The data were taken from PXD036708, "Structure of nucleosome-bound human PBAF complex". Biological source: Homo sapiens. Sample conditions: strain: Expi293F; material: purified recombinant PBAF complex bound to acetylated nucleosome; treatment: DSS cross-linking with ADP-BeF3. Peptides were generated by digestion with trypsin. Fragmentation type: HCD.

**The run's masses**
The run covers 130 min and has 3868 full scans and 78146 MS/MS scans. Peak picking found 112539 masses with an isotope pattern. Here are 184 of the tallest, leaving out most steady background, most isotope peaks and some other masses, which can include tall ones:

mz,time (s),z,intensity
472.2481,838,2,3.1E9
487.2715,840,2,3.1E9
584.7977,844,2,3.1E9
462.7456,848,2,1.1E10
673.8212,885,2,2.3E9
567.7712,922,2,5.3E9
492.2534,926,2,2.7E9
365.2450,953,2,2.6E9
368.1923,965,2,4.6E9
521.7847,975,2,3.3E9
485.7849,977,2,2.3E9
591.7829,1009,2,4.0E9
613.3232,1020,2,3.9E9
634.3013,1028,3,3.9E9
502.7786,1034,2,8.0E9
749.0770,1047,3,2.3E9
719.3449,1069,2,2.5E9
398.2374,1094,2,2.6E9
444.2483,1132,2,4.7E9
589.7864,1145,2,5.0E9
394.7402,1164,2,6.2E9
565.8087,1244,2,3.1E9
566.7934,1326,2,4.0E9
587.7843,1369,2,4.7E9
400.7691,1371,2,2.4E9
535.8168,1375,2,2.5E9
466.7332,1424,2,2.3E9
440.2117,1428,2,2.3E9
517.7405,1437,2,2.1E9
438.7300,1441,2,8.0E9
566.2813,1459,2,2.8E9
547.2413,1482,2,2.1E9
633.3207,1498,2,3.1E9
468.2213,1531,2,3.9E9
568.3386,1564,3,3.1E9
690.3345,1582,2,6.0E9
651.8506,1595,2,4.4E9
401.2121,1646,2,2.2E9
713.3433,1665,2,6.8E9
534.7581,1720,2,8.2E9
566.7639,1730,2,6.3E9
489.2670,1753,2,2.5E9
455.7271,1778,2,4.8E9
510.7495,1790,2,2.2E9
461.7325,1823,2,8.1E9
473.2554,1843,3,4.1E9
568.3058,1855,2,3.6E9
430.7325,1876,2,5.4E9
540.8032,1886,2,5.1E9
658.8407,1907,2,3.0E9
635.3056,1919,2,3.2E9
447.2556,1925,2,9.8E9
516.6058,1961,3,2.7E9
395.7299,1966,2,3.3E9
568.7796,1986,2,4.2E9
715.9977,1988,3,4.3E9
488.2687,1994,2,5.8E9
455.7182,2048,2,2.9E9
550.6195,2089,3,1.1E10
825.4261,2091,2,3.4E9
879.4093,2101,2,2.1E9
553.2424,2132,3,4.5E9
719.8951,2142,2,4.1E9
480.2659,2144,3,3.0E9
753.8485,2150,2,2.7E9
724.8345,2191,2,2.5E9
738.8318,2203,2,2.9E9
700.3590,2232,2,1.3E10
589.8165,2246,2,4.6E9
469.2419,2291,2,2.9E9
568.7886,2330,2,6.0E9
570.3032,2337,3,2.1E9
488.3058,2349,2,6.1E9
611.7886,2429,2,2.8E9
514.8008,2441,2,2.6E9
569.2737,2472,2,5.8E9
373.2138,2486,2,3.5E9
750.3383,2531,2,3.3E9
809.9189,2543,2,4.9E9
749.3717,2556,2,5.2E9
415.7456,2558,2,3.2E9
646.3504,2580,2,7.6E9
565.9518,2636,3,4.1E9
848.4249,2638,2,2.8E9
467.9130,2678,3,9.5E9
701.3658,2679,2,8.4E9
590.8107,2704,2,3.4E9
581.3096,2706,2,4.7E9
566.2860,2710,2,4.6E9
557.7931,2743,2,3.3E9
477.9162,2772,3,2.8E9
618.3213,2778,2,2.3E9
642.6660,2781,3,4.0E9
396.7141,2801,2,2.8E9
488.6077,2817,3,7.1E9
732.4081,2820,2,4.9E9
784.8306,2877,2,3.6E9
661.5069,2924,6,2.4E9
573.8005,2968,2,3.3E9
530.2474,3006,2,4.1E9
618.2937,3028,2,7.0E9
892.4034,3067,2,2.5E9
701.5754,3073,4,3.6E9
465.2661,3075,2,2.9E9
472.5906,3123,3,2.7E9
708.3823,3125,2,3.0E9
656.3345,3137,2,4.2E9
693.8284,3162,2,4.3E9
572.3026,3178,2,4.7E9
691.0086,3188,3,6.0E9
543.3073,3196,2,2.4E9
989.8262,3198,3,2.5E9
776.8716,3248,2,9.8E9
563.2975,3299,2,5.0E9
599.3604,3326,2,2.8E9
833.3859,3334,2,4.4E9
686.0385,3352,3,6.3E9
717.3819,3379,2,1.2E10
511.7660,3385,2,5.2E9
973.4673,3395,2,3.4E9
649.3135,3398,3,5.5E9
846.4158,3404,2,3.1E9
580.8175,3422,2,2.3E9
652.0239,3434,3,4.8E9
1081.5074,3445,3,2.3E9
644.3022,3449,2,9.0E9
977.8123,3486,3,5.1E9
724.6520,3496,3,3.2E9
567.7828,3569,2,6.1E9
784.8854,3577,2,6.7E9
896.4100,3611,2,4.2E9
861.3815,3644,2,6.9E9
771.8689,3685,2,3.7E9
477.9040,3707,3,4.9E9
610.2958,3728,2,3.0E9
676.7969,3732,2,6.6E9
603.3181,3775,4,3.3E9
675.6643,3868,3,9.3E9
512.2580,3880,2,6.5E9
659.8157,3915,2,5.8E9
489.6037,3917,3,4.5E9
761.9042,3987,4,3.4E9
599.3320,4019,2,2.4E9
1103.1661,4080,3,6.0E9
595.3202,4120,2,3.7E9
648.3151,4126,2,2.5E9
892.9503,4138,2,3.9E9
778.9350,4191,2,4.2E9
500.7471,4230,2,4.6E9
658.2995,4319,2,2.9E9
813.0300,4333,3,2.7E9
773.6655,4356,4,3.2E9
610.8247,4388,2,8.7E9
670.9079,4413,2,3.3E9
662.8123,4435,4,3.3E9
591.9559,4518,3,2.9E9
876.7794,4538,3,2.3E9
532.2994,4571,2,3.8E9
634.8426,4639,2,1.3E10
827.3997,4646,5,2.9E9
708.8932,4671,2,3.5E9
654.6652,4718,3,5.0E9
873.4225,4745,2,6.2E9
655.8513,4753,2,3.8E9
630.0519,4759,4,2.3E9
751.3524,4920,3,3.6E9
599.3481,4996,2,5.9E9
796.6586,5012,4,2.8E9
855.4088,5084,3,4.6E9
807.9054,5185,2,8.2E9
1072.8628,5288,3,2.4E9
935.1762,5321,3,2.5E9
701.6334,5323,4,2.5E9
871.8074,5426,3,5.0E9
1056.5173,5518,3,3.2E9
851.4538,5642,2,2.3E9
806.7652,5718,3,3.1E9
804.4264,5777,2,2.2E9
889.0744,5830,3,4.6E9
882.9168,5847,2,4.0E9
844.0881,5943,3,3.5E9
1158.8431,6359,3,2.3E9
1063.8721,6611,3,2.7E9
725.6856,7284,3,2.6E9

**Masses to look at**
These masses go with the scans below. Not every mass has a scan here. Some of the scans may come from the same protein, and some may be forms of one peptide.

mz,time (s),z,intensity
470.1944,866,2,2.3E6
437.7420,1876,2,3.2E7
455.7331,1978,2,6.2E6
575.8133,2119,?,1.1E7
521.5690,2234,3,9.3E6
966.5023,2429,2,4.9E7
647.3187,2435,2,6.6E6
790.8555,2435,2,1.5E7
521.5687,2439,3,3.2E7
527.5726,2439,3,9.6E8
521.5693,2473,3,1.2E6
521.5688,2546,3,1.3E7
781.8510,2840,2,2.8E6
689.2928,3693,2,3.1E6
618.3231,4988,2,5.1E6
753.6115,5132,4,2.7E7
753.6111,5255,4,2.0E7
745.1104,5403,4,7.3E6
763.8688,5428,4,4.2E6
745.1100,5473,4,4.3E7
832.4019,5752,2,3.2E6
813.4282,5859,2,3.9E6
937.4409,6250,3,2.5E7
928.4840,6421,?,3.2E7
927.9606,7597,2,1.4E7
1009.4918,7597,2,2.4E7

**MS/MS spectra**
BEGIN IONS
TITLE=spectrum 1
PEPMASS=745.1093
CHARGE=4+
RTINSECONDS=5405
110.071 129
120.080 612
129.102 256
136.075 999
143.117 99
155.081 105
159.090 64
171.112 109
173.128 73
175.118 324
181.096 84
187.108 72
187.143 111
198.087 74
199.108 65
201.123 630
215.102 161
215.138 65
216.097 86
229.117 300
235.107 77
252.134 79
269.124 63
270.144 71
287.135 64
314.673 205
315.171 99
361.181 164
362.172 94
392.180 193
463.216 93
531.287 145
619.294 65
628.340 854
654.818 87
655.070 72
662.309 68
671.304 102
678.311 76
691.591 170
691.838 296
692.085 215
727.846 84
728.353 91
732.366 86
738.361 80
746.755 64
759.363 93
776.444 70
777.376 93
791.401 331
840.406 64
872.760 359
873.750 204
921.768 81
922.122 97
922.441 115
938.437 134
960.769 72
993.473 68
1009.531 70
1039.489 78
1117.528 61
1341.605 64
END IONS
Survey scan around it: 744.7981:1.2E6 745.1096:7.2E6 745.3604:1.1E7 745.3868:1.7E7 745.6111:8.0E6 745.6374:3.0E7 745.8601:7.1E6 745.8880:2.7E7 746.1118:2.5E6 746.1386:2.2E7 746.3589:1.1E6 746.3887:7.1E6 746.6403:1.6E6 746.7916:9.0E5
Peak assignments:
619.294: y6
1117.528: y21²⁺
840.406: y24³⁺
872.760: y25³⁺
654.818: y25⁴⁺
921.768: y26³⁺
691.591: y26⁴⁺
215.102: b2
362.172: b3
993.473: b19²⁺
129.102: y1-H2O
187.108: a2
120.080: imm F
655.070: y25⁴⁺ M+1
691.838: y26⁴⁺ M+1
692.085: y26⁴⁺ M+2
Peptide candidates:
* VDFPTAIGMVVERD(-18.01)DGSTLMEIDGDKGK (10%)
* VDFPTAIGMVVERDD(-18.01)GSTLMEIDGDKGK (10%)
* VDFPTAIGMVVERDDGST(-18.01)LMEIDGDKGK (5%)
* VDFPTAIGMVVERDDGS(-18.01)TLMEIDGDKGK (5%)
Positional isomers that this scan does not fully resolve.

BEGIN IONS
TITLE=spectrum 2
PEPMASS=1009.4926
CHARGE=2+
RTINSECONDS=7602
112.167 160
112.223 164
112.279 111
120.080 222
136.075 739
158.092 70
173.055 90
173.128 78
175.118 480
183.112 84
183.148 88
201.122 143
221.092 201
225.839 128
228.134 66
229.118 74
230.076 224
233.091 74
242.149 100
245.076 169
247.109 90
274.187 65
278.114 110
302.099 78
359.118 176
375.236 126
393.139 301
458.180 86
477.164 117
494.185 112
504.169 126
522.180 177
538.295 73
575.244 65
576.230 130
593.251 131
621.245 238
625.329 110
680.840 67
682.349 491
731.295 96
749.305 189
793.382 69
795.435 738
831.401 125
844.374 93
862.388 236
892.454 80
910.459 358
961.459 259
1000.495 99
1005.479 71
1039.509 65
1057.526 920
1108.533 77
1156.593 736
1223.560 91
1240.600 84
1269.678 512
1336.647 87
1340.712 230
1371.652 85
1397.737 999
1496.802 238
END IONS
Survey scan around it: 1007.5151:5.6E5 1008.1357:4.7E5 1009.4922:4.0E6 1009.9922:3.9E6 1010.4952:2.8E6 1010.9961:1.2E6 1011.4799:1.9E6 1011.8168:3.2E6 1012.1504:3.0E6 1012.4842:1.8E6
Peak assignments:
175.118: y1
274.187: y2
375.236: y3
538.295: y4
625.329: y5
682.349: y6
795.435: y7
910.459: y8
1057.526: y9
1156.593: y10
1269.678: y11
1340.712: y12
1397.737: y13
1496.802: y14
221.092: b2
278.114: b3
393.139: b4
522.180: b5
621.245: b6
749.305: b8
862.388: b9
961.459: b10
1108.533: b11
1223.560: b12
1336.647: b13
158.092: y1-NH3
892.454: y8-H2O
1039.509: y9-H2O
504.169: b5-H2O
731.295: b8-H2O
844.374: b9-H2O
494.185: a5
593.251: a6
1000.495: precursor-H2O²⁺
173.055: internal GD
173.128: internal TV-CO
183.112: internal TV-H2O
201.122: internal TV
228.134: internal VGA
229.118: internal EV
230.076: internal GGD
242.149: internal GAL
245.076: internal DE
302.099: internal GDE
359.118: internal GGDE
120.080: imm F
136.075: imm Y
Peptide candidates:
* YGGDEVGALVFDIGSYTVR (99%)

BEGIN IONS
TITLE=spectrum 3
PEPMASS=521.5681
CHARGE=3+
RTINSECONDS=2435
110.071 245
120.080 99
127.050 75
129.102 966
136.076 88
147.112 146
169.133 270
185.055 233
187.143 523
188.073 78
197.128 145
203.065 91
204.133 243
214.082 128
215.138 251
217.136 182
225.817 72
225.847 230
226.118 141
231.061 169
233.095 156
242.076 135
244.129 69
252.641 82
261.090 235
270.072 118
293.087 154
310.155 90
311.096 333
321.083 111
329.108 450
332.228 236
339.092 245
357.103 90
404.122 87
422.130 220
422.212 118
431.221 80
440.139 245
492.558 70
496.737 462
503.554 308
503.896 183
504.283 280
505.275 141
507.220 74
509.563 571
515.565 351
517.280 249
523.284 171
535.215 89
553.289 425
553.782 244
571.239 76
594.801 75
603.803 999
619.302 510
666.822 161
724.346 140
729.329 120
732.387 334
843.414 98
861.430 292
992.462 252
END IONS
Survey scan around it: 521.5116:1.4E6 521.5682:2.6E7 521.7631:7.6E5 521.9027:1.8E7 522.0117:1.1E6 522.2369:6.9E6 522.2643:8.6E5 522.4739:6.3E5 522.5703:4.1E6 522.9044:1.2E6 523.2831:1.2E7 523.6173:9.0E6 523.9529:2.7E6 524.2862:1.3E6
Peak assignments:
147.112: y1
204.133: y2
332.228: y3
504.283: y5
252.641: y5²⁺
619.302: y6
310.155: y6²⁺
732.387: y7
861.430: y8
431.221: y8²⁺
992.462: y9
496.737: y9²⁺
553.289: y10²⁺
603.803: y11²⁺
666.822: y13²⁺
724.346: y14²⁺
231.061: b2
357.103: b4
571.239: b6
129.102: y1-H2O
244.129: y5-NH3²⁺
843.414: y8-H2O
422.212: y8-H2O²⁺
594.801: y11-H2O²⁺
270.072: b3-H2O
339.092: b4-H2O
440.139: b5-H2O
203.065: a2
329.108: a4
515.565: precursor-H2O³⁺
127.050: internal GS(-18.01)
187.143: internal TL-CO
197.128: internal TL-H2O
215.138: internal TL
233.095: internal ME-CO
242.076: internal DGS(-18.01)
261.090: internal ME
Peptide candidates:
* DDGS(-18.01)TLMEIDGDKGK (70%)
* DDGST(-18.01)LMEIDGDKGK (10%)
Positional isomers that this scan does not fully resolve.

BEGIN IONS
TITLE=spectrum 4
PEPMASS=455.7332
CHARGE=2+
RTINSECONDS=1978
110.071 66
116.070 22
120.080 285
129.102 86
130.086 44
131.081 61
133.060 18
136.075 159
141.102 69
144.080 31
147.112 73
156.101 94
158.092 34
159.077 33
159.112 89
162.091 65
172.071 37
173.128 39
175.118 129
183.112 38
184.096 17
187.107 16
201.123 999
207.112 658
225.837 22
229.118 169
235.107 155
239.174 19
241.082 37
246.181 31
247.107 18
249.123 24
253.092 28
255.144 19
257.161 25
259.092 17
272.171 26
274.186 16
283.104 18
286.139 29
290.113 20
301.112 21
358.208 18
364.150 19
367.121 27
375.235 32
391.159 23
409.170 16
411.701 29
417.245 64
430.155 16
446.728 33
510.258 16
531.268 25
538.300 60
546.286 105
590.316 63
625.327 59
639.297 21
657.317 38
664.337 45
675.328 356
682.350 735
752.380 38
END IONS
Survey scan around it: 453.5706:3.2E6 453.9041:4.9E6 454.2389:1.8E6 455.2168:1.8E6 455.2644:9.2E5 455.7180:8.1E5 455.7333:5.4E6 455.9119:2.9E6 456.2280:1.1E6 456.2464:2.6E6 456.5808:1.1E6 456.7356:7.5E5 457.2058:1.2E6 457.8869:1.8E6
Compared with scan 2, the neutral mass is about 1107.52 Da lighter. Shared peaks include that scan's y1, y2, y3, y4, y5 and y6.
Peak assignments:
175.118: y1
274.186: y2
375.235: y3
538.300: y4
625.327: y5
682.350: y6
229.118: b2
286.139: b3
158.092: y1-NH3
257.161: y2-NH3
358.208: y3-NH3
664.337: y6-H2O
201.123: a2
446.728: precursor-H2O²⁺
409.170: internal GSYT
136.075: imm Y
Peptide candidates:
* DIGSYTVR (99%)

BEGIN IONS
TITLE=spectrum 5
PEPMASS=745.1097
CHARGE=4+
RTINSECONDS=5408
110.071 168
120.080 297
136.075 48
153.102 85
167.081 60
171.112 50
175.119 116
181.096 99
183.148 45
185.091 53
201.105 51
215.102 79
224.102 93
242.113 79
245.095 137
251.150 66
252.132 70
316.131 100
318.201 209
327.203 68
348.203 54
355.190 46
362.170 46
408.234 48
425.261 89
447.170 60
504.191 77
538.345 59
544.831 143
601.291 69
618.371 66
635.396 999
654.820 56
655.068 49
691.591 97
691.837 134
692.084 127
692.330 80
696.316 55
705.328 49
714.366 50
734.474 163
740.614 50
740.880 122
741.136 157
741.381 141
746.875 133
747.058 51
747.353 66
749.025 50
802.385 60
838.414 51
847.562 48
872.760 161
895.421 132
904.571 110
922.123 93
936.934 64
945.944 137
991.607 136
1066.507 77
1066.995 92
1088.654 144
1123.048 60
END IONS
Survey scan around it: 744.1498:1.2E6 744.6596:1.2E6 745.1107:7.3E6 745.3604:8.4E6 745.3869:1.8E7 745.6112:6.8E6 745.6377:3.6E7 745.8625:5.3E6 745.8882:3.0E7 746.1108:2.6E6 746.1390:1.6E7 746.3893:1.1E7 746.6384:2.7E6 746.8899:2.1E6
Peak assignments:
601.291: y6
201.105: y6³⁺
714.366: y7
872.760: y25³⁺
654.820: y25⁴⁺
215.102: b2
362.170: b3
895.421: b17²⁺
945.944: b18²⁺
936.934: b18-H2O²⁺
740.614: precursor-H2O⁴⁺
120.080: imm F
655.068: y25⁴⁺ M+1
Peptide candidates:
* VDFPTAIGMVVERDDGSTLMEIDGD(-18.01)KGK (15%)
* VDFPTAIGMVVERDDGSTLMEID(-18.01)GDKGK (15%)
Positional isomers that this scan does not fully resolve.

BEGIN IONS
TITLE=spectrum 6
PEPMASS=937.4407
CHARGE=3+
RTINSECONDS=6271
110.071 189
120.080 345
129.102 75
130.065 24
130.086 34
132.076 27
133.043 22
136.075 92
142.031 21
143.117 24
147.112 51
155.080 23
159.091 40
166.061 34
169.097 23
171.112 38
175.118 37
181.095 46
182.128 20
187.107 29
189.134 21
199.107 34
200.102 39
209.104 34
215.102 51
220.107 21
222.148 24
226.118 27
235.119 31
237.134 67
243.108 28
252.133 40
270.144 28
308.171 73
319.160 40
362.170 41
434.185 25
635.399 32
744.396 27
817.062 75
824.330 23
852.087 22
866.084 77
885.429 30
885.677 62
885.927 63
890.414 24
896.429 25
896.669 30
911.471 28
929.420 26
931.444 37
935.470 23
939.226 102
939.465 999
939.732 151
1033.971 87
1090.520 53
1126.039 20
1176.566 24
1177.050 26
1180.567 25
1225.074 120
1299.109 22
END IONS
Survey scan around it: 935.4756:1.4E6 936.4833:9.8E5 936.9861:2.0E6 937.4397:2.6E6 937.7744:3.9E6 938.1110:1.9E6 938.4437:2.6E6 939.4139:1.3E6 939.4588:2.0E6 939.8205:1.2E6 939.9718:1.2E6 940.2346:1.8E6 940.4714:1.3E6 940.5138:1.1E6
Peak assignments:
147.112: y1
319.160: y3
434.185: y4
890.414: y16²⁺
1033.971: y19²⁺
1090.520: y20²⁺
1126.039: y21²⁺
1176.566: y22²⁺
1225.074: y23²⁺
817.062: y23³⁺
866.084: y24³⁺
215.102: b2
362.170: b3
744.396: b7
129.102: y1-H2O
130.086: y1-NH3
1180.567: b22-NH3²⁺
187.107: a2
931.444: precursor-H2O³⁺
252.133: internal PTA-H2O
270.144: internal PTA
120.080: imm F
Peptide candidates:
* VDFPTAIGMVVERDDGSTLMEIDGDK (90%)

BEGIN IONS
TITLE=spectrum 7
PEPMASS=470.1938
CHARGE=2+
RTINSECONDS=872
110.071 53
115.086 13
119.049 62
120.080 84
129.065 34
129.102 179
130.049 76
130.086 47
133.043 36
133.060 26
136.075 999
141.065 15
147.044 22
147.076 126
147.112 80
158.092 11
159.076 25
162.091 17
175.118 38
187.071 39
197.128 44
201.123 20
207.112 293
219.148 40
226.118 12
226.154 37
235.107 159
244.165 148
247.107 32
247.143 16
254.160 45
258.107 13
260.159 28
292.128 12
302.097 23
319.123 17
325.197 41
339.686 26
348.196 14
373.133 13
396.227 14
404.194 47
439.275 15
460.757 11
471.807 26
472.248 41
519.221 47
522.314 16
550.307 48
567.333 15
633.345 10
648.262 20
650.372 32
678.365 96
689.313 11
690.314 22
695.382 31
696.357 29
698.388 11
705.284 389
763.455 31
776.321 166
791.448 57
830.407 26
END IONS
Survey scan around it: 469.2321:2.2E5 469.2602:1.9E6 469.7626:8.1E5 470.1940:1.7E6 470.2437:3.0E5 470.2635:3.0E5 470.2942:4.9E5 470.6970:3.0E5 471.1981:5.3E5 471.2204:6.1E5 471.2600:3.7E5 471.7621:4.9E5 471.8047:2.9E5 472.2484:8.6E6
Peak assignments:
147.112: y1
244.165: y2
404.194: y3
519.221: y4
648.262: y5
705.284: y6
776.321: y7
235.107: b2
292.128: b3
129.102: y1-H2O
130.086: y1-NH3
226.154: y2-H2O
207.112: a2
129.065: internal AG
159.076: internal GE-CO
187.071: internal GE
258.107: internal AGE
302.097: internal GED
373.133: internal AGED
133.043: imm C(cam)
136.075: imm Y
Peptide candidates:
* YAGEDC(+57.02)PK (99%)

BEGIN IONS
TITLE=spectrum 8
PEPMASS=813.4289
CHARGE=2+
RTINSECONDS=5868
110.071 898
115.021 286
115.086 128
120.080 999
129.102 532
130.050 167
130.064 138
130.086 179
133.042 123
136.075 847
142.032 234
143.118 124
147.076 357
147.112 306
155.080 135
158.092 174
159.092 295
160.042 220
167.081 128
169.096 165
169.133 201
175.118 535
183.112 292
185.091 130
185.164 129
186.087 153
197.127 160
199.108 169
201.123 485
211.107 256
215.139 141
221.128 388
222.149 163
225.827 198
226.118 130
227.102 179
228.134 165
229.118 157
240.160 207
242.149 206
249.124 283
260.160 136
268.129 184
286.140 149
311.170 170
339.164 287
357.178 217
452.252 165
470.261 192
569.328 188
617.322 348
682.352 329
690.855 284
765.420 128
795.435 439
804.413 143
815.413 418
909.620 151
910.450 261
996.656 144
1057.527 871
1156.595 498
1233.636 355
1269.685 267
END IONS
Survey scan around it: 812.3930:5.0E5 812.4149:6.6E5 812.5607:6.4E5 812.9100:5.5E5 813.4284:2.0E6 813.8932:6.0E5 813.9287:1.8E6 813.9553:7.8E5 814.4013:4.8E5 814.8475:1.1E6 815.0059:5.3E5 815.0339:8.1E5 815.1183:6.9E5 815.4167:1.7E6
Compared with scan 2, the neutral mass is about 392.13 Da lighter. Shared peaks include scan 2's y1, y6, y7, y8, y9, y10 and y11. Shifted by that mass: that scan's b6 to 229.118 (b2 here), b8 to 357.178 (b4 here), b9 to 470.261 (b5 here), b10 to 569.328 (b6 here).
Peak assignments:
175.118: y1
682.352: y6
795.435: y7
910.450: y8
1057.527: y9
1156.595: y10
1269.685: y11
229.118: b2
286.140: b3
357.178: b4
470.261: b5
569.328: b6
158.092: y1-NH3
690.855: y13-NH3²⁺
211.107: b2-H2O
268.129: b3-H2O
339.164: b4-H2O
452.252: b5-H2O
201.123: a2
804.413: precursor-H2O²⁺
228.134: internal VGA
242.149: internal GAL
120.080: imm F
136.075: imm Y
Peptide candidates:
* EVGALVFDIGSYTVR (99%)

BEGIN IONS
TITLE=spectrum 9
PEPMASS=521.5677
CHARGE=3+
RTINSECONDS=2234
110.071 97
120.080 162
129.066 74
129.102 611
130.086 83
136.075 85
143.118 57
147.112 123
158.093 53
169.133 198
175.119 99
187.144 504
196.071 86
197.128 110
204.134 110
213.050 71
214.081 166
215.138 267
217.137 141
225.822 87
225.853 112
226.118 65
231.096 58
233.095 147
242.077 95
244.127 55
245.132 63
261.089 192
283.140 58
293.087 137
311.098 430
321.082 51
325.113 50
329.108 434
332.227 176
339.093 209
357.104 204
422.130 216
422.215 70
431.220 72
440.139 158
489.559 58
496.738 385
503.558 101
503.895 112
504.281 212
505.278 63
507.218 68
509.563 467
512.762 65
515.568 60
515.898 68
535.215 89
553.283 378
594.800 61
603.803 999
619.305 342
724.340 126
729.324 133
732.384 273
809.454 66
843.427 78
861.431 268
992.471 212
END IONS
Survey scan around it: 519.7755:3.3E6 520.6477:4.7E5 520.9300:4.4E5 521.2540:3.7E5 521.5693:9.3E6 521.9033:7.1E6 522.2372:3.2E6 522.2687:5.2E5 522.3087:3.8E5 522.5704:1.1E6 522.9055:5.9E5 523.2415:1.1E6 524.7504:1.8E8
Peak assignments:
147.112: y1
204.134: y2
332.227: y3
504.281: y5
619.305: y6
732.384: y7
861.431: y8
431.220: y8²⁺
992.471: y9
496.738: y9²⁺
553.283: y10²⁺
603.803: y11²⁺
724.340: y14²⁺
213.050: b2
357.104: b4
129.102: y1-H2O
130.086: y1-NH3
244.127: y5-NH3²⁺
843.427: y8-H2O
422.215: y8-H2O²⁺
594.800: y11-H2O²⁺
339.093: b4-H2O
440.139: b5-H2O
242.077: a3
329.108: a4
515.568: precursor-H2O³⁺
515.898: precursor-NH3³⁺
187.144: internal TL-CO
197.128: internal TL-H2O
215.138: internal TL
217.137: internal LM-CO
233.095: internal ME-CO
245.132: internal LM
261.089: internal ME
Peptide candidates:
* DD(-18.01)GSTLMEIDGDKGK (65%)
* DDGS(-18.01)TLMEIDGDKGK (10%)
* D(-18.01)DGSTLMEIDGDKGK (10%)
Positional isomers that this scan does not fully resolve.

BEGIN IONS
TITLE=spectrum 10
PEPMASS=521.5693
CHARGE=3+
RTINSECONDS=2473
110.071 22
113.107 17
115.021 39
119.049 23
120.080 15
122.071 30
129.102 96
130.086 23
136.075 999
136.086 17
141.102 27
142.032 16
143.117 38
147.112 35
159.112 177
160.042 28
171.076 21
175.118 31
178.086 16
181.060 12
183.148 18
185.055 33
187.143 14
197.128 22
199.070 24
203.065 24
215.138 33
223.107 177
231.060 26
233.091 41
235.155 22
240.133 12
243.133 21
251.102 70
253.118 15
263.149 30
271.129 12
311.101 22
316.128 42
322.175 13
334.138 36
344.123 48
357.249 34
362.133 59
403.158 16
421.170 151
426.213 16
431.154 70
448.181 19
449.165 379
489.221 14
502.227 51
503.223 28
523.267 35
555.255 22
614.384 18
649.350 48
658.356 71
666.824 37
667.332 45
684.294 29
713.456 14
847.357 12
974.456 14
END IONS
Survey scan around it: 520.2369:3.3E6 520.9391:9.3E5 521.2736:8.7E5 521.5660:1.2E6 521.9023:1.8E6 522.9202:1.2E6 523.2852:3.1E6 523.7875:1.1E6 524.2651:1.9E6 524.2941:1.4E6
Peak assignments: nothing assigned
Peptide candidates: not identified

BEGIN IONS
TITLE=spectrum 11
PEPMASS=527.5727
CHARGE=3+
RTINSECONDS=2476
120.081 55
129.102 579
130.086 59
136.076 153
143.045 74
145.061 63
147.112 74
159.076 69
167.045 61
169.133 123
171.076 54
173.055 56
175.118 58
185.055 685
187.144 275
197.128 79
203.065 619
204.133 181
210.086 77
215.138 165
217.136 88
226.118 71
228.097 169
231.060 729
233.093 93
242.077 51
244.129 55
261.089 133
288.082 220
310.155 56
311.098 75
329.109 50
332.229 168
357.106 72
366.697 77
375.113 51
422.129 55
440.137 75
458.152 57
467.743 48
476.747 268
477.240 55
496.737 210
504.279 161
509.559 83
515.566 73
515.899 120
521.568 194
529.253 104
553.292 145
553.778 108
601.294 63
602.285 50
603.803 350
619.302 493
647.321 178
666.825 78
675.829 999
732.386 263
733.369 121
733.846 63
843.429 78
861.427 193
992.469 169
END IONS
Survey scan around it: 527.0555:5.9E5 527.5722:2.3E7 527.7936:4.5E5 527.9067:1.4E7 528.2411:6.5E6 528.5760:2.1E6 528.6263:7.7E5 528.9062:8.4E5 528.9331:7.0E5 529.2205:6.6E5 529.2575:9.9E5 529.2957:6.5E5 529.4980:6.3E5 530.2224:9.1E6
Peak assignments:
147.112: y1
204.133: y2
332.229: y3
504.279: y5
619.302: y6
310.155: y6²⁺
732.386: y7
366.697: y7²⁺
861.427: y8
992.469: y9
496.737: y9²⁺
603.803: y11²⁺
647.321: y12²⁺
675.829: y13²⁺
231.060: b2
288.082: b3
375.113: b4
129.102: y1-H2O
130.086: y1-NH3
244.129: y5-NH3²⁺
601.294: y6-H2O
666.825: y13-H2O²⁺
357.106: b4-H2O
458.152: b5-H2O
203.065: a2
521.568: precursor-H2O³⁺
145.061: internal GS
173.055: internal DG
187.144: internal TL-CO
197.128: internal TL-H2O
215.138: internal TL
233.093: internal ME-CO
261.089: internal ME
Peptide candidates:
* DDGSTLMEIDGDKGK (99%)

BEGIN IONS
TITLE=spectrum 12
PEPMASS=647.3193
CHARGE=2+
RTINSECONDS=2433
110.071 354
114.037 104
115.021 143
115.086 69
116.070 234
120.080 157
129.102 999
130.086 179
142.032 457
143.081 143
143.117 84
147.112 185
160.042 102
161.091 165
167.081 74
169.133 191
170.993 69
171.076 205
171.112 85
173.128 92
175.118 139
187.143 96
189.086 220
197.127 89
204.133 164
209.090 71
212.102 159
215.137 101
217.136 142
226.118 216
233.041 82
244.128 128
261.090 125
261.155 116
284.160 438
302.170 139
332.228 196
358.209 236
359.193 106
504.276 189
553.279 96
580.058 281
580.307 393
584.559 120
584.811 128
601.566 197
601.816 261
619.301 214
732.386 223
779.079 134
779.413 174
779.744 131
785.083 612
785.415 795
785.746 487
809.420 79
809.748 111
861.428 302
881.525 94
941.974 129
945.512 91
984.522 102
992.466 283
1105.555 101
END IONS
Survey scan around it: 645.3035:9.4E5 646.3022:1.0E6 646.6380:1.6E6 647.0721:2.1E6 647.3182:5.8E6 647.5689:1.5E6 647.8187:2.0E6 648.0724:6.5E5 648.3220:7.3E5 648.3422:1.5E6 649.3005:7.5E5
Relative to scan 11, the neutral mass is about 287.07 Da lighter. The peaks in common include that scan's y1, y2, y3, y5, y6, y7, y8 and y9.
Peak assignments:
147.112: y1
204.133: y2
332.228: y3
504.276: y5
619.301: y6
732.386: y7
861.428: y8
992.466: y9
1105.555: y10
553.279: y10²⁺
189.086: b2
302.170: b3
129.102: y1-H2O
130.086: y1-NH3
171.076: b2-H2O
284.160: b3-H2O
161.091: a2
Peptide candidates:
* STLMEIDGDKGK (99%)

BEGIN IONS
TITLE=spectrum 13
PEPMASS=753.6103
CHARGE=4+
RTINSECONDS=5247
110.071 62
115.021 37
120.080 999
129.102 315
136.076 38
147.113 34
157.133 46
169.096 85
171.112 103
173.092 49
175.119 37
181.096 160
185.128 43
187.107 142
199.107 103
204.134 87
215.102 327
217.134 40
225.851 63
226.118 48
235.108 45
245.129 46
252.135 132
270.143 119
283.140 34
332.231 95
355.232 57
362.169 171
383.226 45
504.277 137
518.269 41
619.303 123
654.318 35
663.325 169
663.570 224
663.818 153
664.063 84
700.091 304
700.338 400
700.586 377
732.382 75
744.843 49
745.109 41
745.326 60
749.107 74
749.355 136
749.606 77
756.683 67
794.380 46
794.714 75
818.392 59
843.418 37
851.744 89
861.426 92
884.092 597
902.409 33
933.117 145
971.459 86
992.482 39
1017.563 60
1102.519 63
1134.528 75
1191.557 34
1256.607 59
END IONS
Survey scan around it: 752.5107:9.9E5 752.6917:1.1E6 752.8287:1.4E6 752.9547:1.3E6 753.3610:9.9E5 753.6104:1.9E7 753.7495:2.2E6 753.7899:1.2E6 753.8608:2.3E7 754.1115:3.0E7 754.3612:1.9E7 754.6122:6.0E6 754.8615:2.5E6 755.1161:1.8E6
Relative to scan 6, this peptide measures about 201.11 Da heavier. Recurring here: scan 6's b2, b3 and y1. Shifted by that mass, divided by the ion's charge: that scan's y19²⁺ to 1134.528 (y21²⁺ here), y23³⁺ to 884.092 (y25³⁺ here), y24³⁺ to 933.117 (y26³⁺ here).
Peak assignments:
147.113: y1
204.134: y2
332.231: y3
504.277: y5
619.303: y6
732.382: y7
861.426: y8
992.482: y9
1134.528: y21²⁺
756.683: y21³⁺
794.380: y22³⁺
851.744: y24³⁺
884.092: y25³⁺
663.325: y25⁴⁺
933.117: y26³⁺
700.091: y26⁴⁺
971.459: y27³⁺
215.102: b2
362.169: b3
129.102: y1-H2O
843.418: y8-H2O
1102.519: y21-CH4SO²⁺
187.107: a2
749.107: precursor-H2O⁴⁺
749.355: precursor-NH3⁴⁺
157.133: internal AI-CO
171.112: internal IG
173.092: internal TA
181.096: internal PT-H2O
185.128: internal AI
199.107: internal PT
217.134: internal FP-CO
245.129: internal FP
252.135: internal PTA-H2O
270.143: internal PTA
383.226: internal PTAI
120.080: imm F
663.570: y25⁴⁺ M+1
663.818: y25⁴⁺ M+2
664.063: y25⁴⁺ M+3
700.338: y26⁴⁺ M+1
700.586: y26⁴⁺ M+2
749.606: precursor-NH3⁴⁺ M+1
794.714: y22³⁺ M+1
Peptide candidates:
* VDFPTAIGM(+15.99)VVERDDGSTLMEIDGDKGK (75%)
* VDFPTAIGMVVERDDGSTLM(+15.99)EIDGDKGK (25%)
Positional isomers that this scan does not fully resolve.

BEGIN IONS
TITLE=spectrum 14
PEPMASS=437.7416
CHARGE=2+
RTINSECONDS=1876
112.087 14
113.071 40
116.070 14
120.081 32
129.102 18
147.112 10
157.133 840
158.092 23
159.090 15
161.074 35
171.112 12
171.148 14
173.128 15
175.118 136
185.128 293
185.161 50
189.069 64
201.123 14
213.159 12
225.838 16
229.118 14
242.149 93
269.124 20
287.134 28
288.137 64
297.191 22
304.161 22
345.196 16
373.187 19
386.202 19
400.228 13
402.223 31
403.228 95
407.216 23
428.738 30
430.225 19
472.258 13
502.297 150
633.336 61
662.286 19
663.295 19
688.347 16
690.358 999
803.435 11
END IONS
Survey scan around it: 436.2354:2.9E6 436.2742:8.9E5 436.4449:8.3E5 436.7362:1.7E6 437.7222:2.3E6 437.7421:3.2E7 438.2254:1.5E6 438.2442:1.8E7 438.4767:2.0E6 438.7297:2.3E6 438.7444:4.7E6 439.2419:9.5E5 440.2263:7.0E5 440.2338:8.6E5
Peak assignments:
175.118: y1
304.161: y2
403.228: y3
502.297: y4
633.336: y5
690.358: y6
803.435: y7
402.223: y7²⁺
185.128: b2
242.149: b3
373.187: b4
472.258: b5
158.092: y1-NH3
287.134: y2-NH3
386.202: y3-NH3
157.133: a2
345.196: a4
428.738: precursor-H2O²⁺
161.074: internal GM-CO
171.112: internal IG
189.069: internal GM
201.123: internal VE-CO
229.118: internal VE
288.137: internal GMV
112.087: imm R-NH3
Peptide candidates:
* AIGMVVER (99%)

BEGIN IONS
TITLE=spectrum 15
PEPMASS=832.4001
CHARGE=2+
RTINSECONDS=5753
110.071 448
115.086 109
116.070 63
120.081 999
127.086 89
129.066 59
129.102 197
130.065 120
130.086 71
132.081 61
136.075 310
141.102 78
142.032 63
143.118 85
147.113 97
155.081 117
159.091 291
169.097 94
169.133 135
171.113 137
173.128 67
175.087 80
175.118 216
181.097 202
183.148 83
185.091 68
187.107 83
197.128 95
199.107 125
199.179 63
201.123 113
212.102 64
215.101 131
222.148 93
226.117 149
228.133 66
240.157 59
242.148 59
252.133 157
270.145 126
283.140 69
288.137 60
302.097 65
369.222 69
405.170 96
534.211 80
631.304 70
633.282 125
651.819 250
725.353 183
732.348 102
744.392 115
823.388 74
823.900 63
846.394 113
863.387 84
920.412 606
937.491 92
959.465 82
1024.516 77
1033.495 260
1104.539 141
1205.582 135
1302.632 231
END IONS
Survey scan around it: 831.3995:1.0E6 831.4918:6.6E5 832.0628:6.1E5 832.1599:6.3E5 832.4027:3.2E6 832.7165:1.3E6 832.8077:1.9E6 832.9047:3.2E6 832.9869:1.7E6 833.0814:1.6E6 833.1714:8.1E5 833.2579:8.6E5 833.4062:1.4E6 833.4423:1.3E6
Relative to scan 6, the neutral mass is about 1146.51 Da lighter. Shared peaks include that scan's b2 and b7. Shifted by that mass, divided by the ion's charge: scan 6's y23²⁺ to 651.819 (y12²⁺ here).
Peak assignments:
405.170: y3
534.211: y4
633.282: y5
732.348: y6
863.387: y7
920.412: y8
1033.495: y9
1104.539: y10
1205.582: y11
1302.632: y12
651.819: y12²⁺
725.353: y13²⁺
215.101: b2
631.304: b6
744.392: b7
187.107: a2
823.388: precursor-H2O²⁺
143.118: internal IG-CO
171.113: internal IG
181.097: internal PT-H2O
199.107: internal PT
242.148: internal AIG
252.133: internal PTA-H2O
270.145: internal PTA
288.137: internal GMV
120.081: imm F
Peptide candidates:
* VDFPTAIGMVVERDD (99%)

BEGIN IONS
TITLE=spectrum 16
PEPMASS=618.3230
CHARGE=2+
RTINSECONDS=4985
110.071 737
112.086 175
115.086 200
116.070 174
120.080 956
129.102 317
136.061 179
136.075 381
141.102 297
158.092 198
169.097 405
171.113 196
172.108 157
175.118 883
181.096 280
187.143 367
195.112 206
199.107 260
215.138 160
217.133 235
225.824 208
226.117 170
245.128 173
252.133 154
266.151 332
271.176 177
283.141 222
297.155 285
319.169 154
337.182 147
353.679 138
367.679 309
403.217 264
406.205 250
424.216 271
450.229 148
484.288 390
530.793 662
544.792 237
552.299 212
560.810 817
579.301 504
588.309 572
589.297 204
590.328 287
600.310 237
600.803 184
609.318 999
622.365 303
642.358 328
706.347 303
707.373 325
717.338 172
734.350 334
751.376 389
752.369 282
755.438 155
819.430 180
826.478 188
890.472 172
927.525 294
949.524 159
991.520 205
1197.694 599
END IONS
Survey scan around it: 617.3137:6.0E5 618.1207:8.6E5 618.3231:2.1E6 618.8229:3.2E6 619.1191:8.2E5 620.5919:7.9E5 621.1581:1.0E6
Peak assignments:
175.118: y1
706.347: y6
353.679: y6²⁺
819.430: y7
890.472: y8
991.520: y9
544.792: y10²⁺
245.128: b2
734.350: b7
158.092: y1-NH3
484.288: y4-H2O
642.358: y6-CH4SO
755.438: y7-CH4SO
826.478: y8-CH4SO
927.525: y9-CH4SO
217.133: a2
609.318: precursor-H2O²⁺
112.086: imm R-NH3
120.080: imm F
Peptide candidates:
* FPTAIGM(+15.99)VVER (99%)

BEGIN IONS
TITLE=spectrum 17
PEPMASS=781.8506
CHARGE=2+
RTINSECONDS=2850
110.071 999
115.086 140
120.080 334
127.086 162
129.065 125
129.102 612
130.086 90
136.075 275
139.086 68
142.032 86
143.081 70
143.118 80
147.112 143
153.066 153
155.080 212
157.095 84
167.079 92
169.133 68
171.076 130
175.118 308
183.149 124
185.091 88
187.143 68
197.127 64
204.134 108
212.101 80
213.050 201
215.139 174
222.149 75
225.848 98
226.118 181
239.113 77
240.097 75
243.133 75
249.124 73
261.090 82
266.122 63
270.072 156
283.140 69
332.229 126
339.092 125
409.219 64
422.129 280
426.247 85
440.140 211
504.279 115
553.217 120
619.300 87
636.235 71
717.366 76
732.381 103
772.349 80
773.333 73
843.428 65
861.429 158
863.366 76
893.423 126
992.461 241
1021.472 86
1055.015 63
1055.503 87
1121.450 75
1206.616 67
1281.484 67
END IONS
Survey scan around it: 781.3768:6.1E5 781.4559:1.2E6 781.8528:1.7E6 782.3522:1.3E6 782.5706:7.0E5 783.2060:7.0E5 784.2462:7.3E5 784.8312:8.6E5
Peak assignments:
147.112: y1
204.134: y2
332.229: y3
504.279: y5
619.300: y6
732.381: y7
861.429: y8
992.461: y9
213.050: b2
270.072: b3
129.102: y1-H2O
130.086: y1-NH3
843.428: y8-H2O
339.092: b4-H2O
440.140: b5-H2O
773.333: precursor-NH3²⁺
Peptide candidates:
* D(-18.01)DGSTLMEIDGDKGK (45%)
* DD(-18.01)GSTLMEIDGDKGK (45%)
Positional isomers that this scan does not fully resolve.

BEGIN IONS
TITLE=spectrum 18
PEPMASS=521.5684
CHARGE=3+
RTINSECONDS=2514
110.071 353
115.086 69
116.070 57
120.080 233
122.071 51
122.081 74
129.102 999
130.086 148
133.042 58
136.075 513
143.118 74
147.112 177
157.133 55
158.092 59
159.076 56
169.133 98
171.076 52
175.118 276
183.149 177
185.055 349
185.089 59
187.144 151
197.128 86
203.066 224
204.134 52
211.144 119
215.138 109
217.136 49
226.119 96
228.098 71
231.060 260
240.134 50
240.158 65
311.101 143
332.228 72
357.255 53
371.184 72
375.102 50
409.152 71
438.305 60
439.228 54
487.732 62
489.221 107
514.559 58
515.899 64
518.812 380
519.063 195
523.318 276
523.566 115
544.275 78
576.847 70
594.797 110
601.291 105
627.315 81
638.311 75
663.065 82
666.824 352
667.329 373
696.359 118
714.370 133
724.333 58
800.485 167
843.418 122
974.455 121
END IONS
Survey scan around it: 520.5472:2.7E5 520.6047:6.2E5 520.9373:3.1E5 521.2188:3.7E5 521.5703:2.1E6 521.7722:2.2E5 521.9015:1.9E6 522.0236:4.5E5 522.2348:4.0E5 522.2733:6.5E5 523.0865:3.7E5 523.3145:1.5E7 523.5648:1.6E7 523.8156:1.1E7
Peak assignments:
147.112: y1
204.134: y2
332.228: y3
601.291: y6
714.370: y7
843.418: y8
974.455: y9
487.732: y9²⁺
544.275: y10²⁺
594.797: y11²⁺
638.311: y12²⁺
666.824: y13²⁺
724.333: y14²⁺
231.060: b2
129.102: y1-H2O
130.086: y1-NH3
696.359: y7-H2O
203.066: a2
515.899: precursor-NH3³⁺
667.329: y13²⁺ M+1
Peptide candidates:
* DDGSTLMEID(-18.01)GDKGK (45%)
* DDGSTLMEIDGD(-18.01)KGK (45%)
Positional isomers that this scan does not fully resolve.

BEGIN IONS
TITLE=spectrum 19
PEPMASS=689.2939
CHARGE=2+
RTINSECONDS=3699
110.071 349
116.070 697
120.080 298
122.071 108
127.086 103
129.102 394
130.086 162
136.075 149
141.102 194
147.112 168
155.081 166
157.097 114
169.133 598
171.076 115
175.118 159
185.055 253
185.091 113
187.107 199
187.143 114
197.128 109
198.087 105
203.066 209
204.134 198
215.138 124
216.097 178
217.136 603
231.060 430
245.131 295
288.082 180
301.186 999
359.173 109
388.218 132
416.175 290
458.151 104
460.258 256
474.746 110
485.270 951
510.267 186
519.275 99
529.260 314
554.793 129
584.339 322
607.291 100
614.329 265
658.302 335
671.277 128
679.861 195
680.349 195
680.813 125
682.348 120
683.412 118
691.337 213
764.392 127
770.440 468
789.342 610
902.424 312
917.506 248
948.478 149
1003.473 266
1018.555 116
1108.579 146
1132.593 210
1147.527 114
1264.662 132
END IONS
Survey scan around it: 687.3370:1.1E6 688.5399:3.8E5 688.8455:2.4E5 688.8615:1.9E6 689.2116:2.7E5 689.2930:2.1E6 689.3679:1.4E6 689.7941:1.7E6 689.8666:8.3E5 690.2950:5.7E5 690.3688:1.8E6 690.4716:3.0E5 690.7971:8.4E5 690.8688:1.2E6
Peak assignments:
147.112: y1
416.175: y4
529.260: y5
658.302: y6
789.342: y7
902.424: y8
1003.473: y9
1147.527: y11
231.060: b2
288.082: b3
129.102: y1-H2O
130.086: y1-NH3
458.151: b5-H2O
203.066: a2
Peptide candidates:
* DDGSTLMEID(-18.01)GDK (45%)
* DDGSTLMEIDGD(-18.01)K (40%)
Positional isomers that this scan does not fully resolve.

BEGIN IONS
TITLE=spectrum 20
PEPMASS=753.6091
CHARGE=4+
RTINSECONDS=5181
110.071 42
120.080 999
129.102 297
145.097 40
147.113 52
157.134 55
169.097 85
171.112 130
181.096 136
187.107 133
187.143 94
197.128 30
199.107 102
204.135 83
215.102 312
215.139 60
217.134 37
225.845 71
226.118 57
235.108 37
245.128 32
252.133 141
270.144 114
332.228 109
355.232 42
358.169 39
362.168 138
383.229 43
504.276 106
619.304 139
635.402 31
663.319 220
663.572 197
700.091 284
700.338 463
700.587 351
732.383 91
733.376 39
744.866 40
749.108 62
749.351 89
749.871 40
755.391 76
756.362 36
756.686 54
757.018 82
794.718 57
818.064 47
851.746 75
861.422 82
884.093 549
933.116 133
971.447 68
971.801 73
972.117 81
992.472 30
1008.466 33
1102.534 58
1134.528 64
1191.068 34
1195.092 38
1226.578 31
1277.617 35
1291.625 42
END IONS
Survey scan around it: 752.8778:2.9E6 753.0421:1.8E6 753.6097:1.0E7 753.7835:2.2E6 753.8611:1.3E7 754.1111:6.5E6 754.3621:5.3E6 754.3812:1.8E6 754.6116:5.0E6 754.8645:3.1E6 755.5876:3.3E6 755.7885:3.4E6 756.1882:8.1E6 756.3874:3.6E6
Relative to scan 6, this peptide measures about 201.11 Da heavier. Recurring here: that scan's b2, b3 and y1. Shifted by that mass, divided by the ion's charge: scan 6's y19²⁺ to 1134.528 (y21²⁺ here), y20²⁺ to 1191.068 (y22²⁺ here), y21²⁺ to 1226.578 (y23²⁺ here), y23³⁺ to 884.093 (y25³⁺ here), y24³⁺ to 933.116 (y26³⁺ here).
Peak assignments:
147.113: y1
204.135: y2
332.228: y3
504.276: y5
619.304: y6
732.383: y7
861.422: y8
1008.466: y9
1134.528: y21²⁺
756.686: y21³⁺
1191.068: y22²⁺
1226.578: y23²⁺
818.064: y23³⁺
851.746: y24³⁺
884.093: y25³⁺
663.319: y25⁴⁺
933.116: y26³⁺
700.091: y26⁴⁺
971.447: y27³⁺
215.102: b2
362.168: b3
129.102: y1-H2O
1291.625: y12-H2O
1102.534: y21-CH4SO²⁺
187.107: a2
749.108: precursor-H2O⁴⁺
749.351: precursor-NH3⁴⁺
171.112: internal IG
181.096: internal PT-H2O
187.143: internal TL-CO
197.128: internal TL-H2O
199.107: internal PT
215.139: internal TL
217.134: internal FP-CO
245.128: internal FP
252.133: internal PTA-H2O
270.144: internal PTA
358.169: internal GDKG
383.229: internal PTAI
120.080: imm F
663.572: y25⁴⁺ M+1
700.338: y26⁴⁺ M+1
700.587: y26⁴⁺ M+2
757.018: y21³⁺ M+1
Peptide candidates:
* VDFPTAIGMVVERDDGSTLM(+15.99)EIDGDKGK (60%)
* VDFPTAIGM(+15.99)VVERDDGSTLMEIDGDKGK (35%)
Positional isomers that this scan does not fully resolve.

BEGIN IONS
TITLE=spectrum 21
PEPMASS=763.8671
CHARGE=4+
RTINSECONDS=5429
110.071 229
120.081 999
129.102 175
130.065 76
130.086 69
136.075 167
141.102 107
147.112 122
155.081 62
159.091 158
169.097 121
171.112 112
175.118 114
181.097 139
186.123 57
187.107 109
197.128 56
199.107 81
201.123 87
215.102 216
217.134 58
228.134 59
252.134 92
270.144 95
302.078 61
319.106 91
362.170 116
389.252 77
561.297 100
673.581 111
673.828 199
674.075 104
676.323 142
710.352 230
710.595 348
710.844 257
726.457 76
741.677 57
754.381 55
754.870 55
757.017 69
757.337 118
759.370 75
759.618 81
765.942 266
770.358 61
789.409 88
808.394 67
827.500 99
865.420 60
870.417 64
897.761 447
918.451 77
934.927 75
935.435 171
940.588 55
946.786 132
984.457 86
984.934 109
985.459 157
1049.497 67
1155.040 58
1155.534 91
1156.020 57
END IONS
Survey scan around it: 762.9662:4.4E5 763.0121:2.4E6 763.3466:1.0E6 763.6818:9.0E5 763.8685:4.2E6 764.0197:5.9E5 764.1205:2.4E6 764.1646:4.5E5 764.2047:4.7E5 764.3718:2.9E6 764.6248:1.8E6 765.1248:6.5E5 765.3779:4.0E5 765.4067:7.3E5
Peak assignments:
147.112: y1
389.252: y3
561.297: y5
676.323: y6
789.409: y7
918.451: y8
1049.497: y9
1155.040: y21²⁺
770.358: y21³⁺
865.420: y24³⁺
897.761: y25³⁺
673.581: y25⁴⁺
946.786: y26³⁺
215.102: b2
362.170: b3
129.102: y1-H2O
130.086: y1-NH3
186.123: y2-H2O
187.107: a2
759.370: precursor-H2O⁴⁺
759.618: precursor-NH3⁴⁺
252.134: internal PTA-H2O
270.144: internal PTA
120.081: imm F
673.828: y25⁴⁺ M+1
674.075: y25⁴⁺ M+2
1155.534: y21²⁺ M+1
Peptide candidates:
* VDFPTAIGMVVERDDGSTLMEIDGDK(+57.02)GK (40%)

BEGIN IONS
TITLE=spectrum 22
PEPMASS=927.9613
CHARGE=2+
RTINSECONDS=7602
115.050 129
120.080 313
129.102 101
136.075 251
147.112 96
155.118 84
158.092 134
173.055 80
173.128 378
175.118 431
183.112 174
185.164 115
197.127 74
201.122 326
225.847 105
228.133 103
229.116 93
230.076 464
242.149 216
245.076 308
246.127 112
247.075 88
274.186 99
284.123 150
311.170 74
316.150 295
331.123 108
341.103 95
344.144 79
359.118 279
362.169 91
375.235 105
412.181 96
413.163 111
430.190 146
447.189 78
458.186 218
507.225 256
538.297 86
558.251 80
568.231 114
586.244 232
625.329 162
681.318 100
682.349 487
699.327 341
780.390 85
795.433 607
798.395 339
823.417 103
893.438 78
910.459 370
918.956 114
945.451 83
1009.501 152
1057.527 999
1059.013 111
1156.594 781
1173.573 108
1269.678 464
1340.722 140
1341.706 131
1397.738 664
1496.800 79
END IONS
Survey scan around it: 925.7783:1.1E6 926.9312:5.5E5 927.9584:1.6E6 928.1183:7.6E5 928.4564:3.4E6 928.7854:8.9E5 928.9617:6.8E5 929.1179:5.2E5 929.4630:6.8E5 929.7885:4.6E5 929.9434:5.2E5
Relative to scan 2, the neutral mass is about 163.06 Da lighter. The two peak together, so the shorter may have broken off the longer in the ion source. The peaks in common include scan 2's y7, y8, y9, y10, y11, y12, y13 and y14. Shifted by that mass: scan 2's b3 to 115.050 (b2 here), b4 to 230.076 (b3 here), b5 to 359.118 (b4 here), b6 to 458.186 (b5 here), b8 to 586.244 (b7 here).
Peak assignments:
175.118: y1
274.186: y2
375.235: y3
538.297: y4
625.329: y5
682.349: y6
795.433: y7
910.459: y8
1057.527: y9
1156.594: y10
1269.678: y11
1340.722: y12
1397.738: y13
1496.800: y14
115.050: b2
230.076: b3
359.118: b4
458.186: b5
586.244: b7
699.327: b8
798.395: b9
1173.573: b12
158.092: y1-NH3
893.438: y8-NH3
568.231: b7-H2O
681.318: b8-H2O
780.390: b9-H2O
331.123: a4
430.190: a5
558.251: a7
918.956: precursor-H2O²⁺
173.055: internal GD
173.128: internal TV-CO
183.112: internal TV-H2O
201.122: internal TV
228.133: internal VGA
229.116: internal EV
242.149: internal GAL
245.076: internal DE
344.144: internal DEV
362.169: internal VFD
120.080: imm F
136.075: imm Y
Peptide candidates:
* GGDEVGALVFDIGSYTVR (99%)

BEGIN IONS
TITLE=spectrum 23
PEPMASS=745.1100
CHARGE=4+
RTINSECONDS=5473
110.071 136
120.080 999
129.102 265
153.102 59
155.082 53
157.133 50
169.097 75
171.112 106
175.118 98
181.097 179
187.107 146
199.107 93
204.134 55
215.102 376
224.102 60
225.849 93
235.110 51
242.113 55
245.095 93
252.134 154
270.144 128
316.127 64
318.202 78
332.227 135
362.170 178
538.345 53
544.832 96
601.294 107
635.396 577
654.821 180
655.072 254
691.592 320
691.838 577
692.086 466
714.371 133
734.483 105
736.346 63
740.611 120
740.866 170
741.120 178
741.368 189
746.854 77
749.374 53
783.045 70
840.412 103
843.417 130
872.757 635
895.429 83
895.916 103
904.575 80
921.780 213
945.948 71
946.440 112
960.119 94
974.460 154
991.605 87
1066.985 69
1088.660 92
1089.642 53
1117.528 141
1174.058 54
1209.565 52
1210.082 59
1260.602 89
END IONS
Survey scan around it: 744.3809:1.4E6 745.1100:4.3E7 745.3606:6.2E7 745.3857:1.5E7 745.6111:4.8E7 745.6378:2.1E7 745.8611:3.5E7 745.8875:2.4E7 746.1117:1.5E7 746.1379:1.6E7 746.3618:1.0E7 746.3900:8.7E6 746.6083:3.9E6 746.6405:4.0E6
Peak assignments:
204.134: y2
332.227: y3
601.294: y6
714.371: y7
843.417: y8
974.460: y9
1117.528: y21²⁺
1174.058: y22²⁺
783.045: y22³⁺
1209.565: y23²⁺
840.412: y24³⁺
872.757: y25³⁺
654.821: y25⁴⁺
921.780: y26³⁺
960.119: y27³⁺
215.102: b2
362.170: b3
895.429: b17²⁺
945.948: b18²⁺
129.102: y1-H2O
187.107: a2
740.611: precursor-H2O⁴⁺
740.866: precursor-NH3⁴⁺
171.112: internal IG
181.097: internal PT-H2O
199.107: internal PT
252.134: internal PTA-H2O
270.144: internal PTA
120.080: imm F
655.072: y25⁴⁺ M+1
741.120: precursor-NH3⁴⁺ M+1
741.368: precursor-NH3⁴⁺ M+2
Peptide candidates:
* VDFPTAIGMVVERDDGSTLMEID(-18.01)GDKGK (45%)
* VDFPTAIGMVVERDDGSTLMEIDGD(-18.01)KGK (45%)
Positional isomers that this scan does not fully resolve.

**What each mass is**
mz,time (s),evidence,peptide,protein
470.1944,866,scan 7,YAGEDC(+57.02)PK,ACTL6A (or a close relative)
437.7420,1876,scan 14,AIGMVVER,ACTL6A
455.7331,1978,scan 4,DIGSYTVR,ACTL6A
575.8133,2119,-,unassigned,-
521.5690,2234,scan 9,DD(-18.01)GSTLMEIDGDKGK (site uncertain),ACTL6A
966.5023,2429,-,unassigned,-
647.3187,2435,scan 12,STLMEIDGDKGK,ACTL6A
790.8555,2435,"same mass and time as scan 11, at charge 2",DDGSTLMEIDGDKGK,ACTL6A
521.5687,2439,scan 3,DDGS(-18.01)TLMEIDGDKGK (uncertain),"ACTL6A, if the peptide is right"
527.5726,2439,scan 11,DDGSTLMEIDGDKGK,ACTL6A
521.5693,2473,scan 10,unassigned,-
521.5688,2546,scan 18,DDGSTLMEID(-18.01)GDKGK (site uncertain),ACTL6A
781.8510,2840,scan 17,D(-18.01)DGSTLMEIDGDKGK (site uncertain),ACTL6A
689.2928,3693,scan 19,DDGSTLMEID(-18.01)GDK (site uncertain),ACTL6A
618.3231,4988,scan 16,FPTAIGM(+15.99)VVER,ACTL6A
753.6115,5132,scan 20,VDFPTAIGMVVERDDGSTLM(+15.99)EIDGDKGK (site uncertain),ACTL6A
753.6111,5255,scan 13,VDFPTAIGM(+15.99)VVERDDGSTLMEIDGDKGK (site uncertain),ACTL6A
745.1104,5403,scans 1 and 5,VDFPTAIGMVVERDDGSTLMEIDGD(-18.01)KGK (only a guess),"ACTL6A, if the peptide is right"
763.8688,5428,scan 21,VDFPTAIGMVVERDDGSTLMEIDGDK(+57.02)GK (only a guess),"ACTL6A, if the peptide is right"
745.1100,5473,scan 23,VDFPTAIGMVVERDDGSTLMEID(-18.01)GDKGK (site uncertain),ACTL6A
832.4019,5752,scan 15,VDFPTAIGMVVERDD,ACTL6A
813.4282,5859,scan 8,EVGALVFDIGSYTVR,ACTL6A
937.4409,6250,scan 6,VDFPTAIGMVVERDDGSTLMEIDGDK,ACTL6A
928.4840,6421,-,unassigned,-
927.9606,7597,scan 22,GGDEVGALVFDIGSYTVR,ACTL6A
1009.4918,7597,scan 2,YGGDEVGALVFDIGSYTVR,ACTL6A

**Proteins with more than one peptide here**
- Scans 2, 4, 6, 7, 8, 9, 11, 12, 13, 14, 15, 16, 17, 18, 19, 20, 22 and 23: 13 peptides of Actin-like protein 6A (ACTL6A, O96019). These scans cover residues 6-24 and 27-62 of its 429 residues. 1 of the peptides could also come from a close relative. Scans 1, 3, 5 and 21 may belong here too.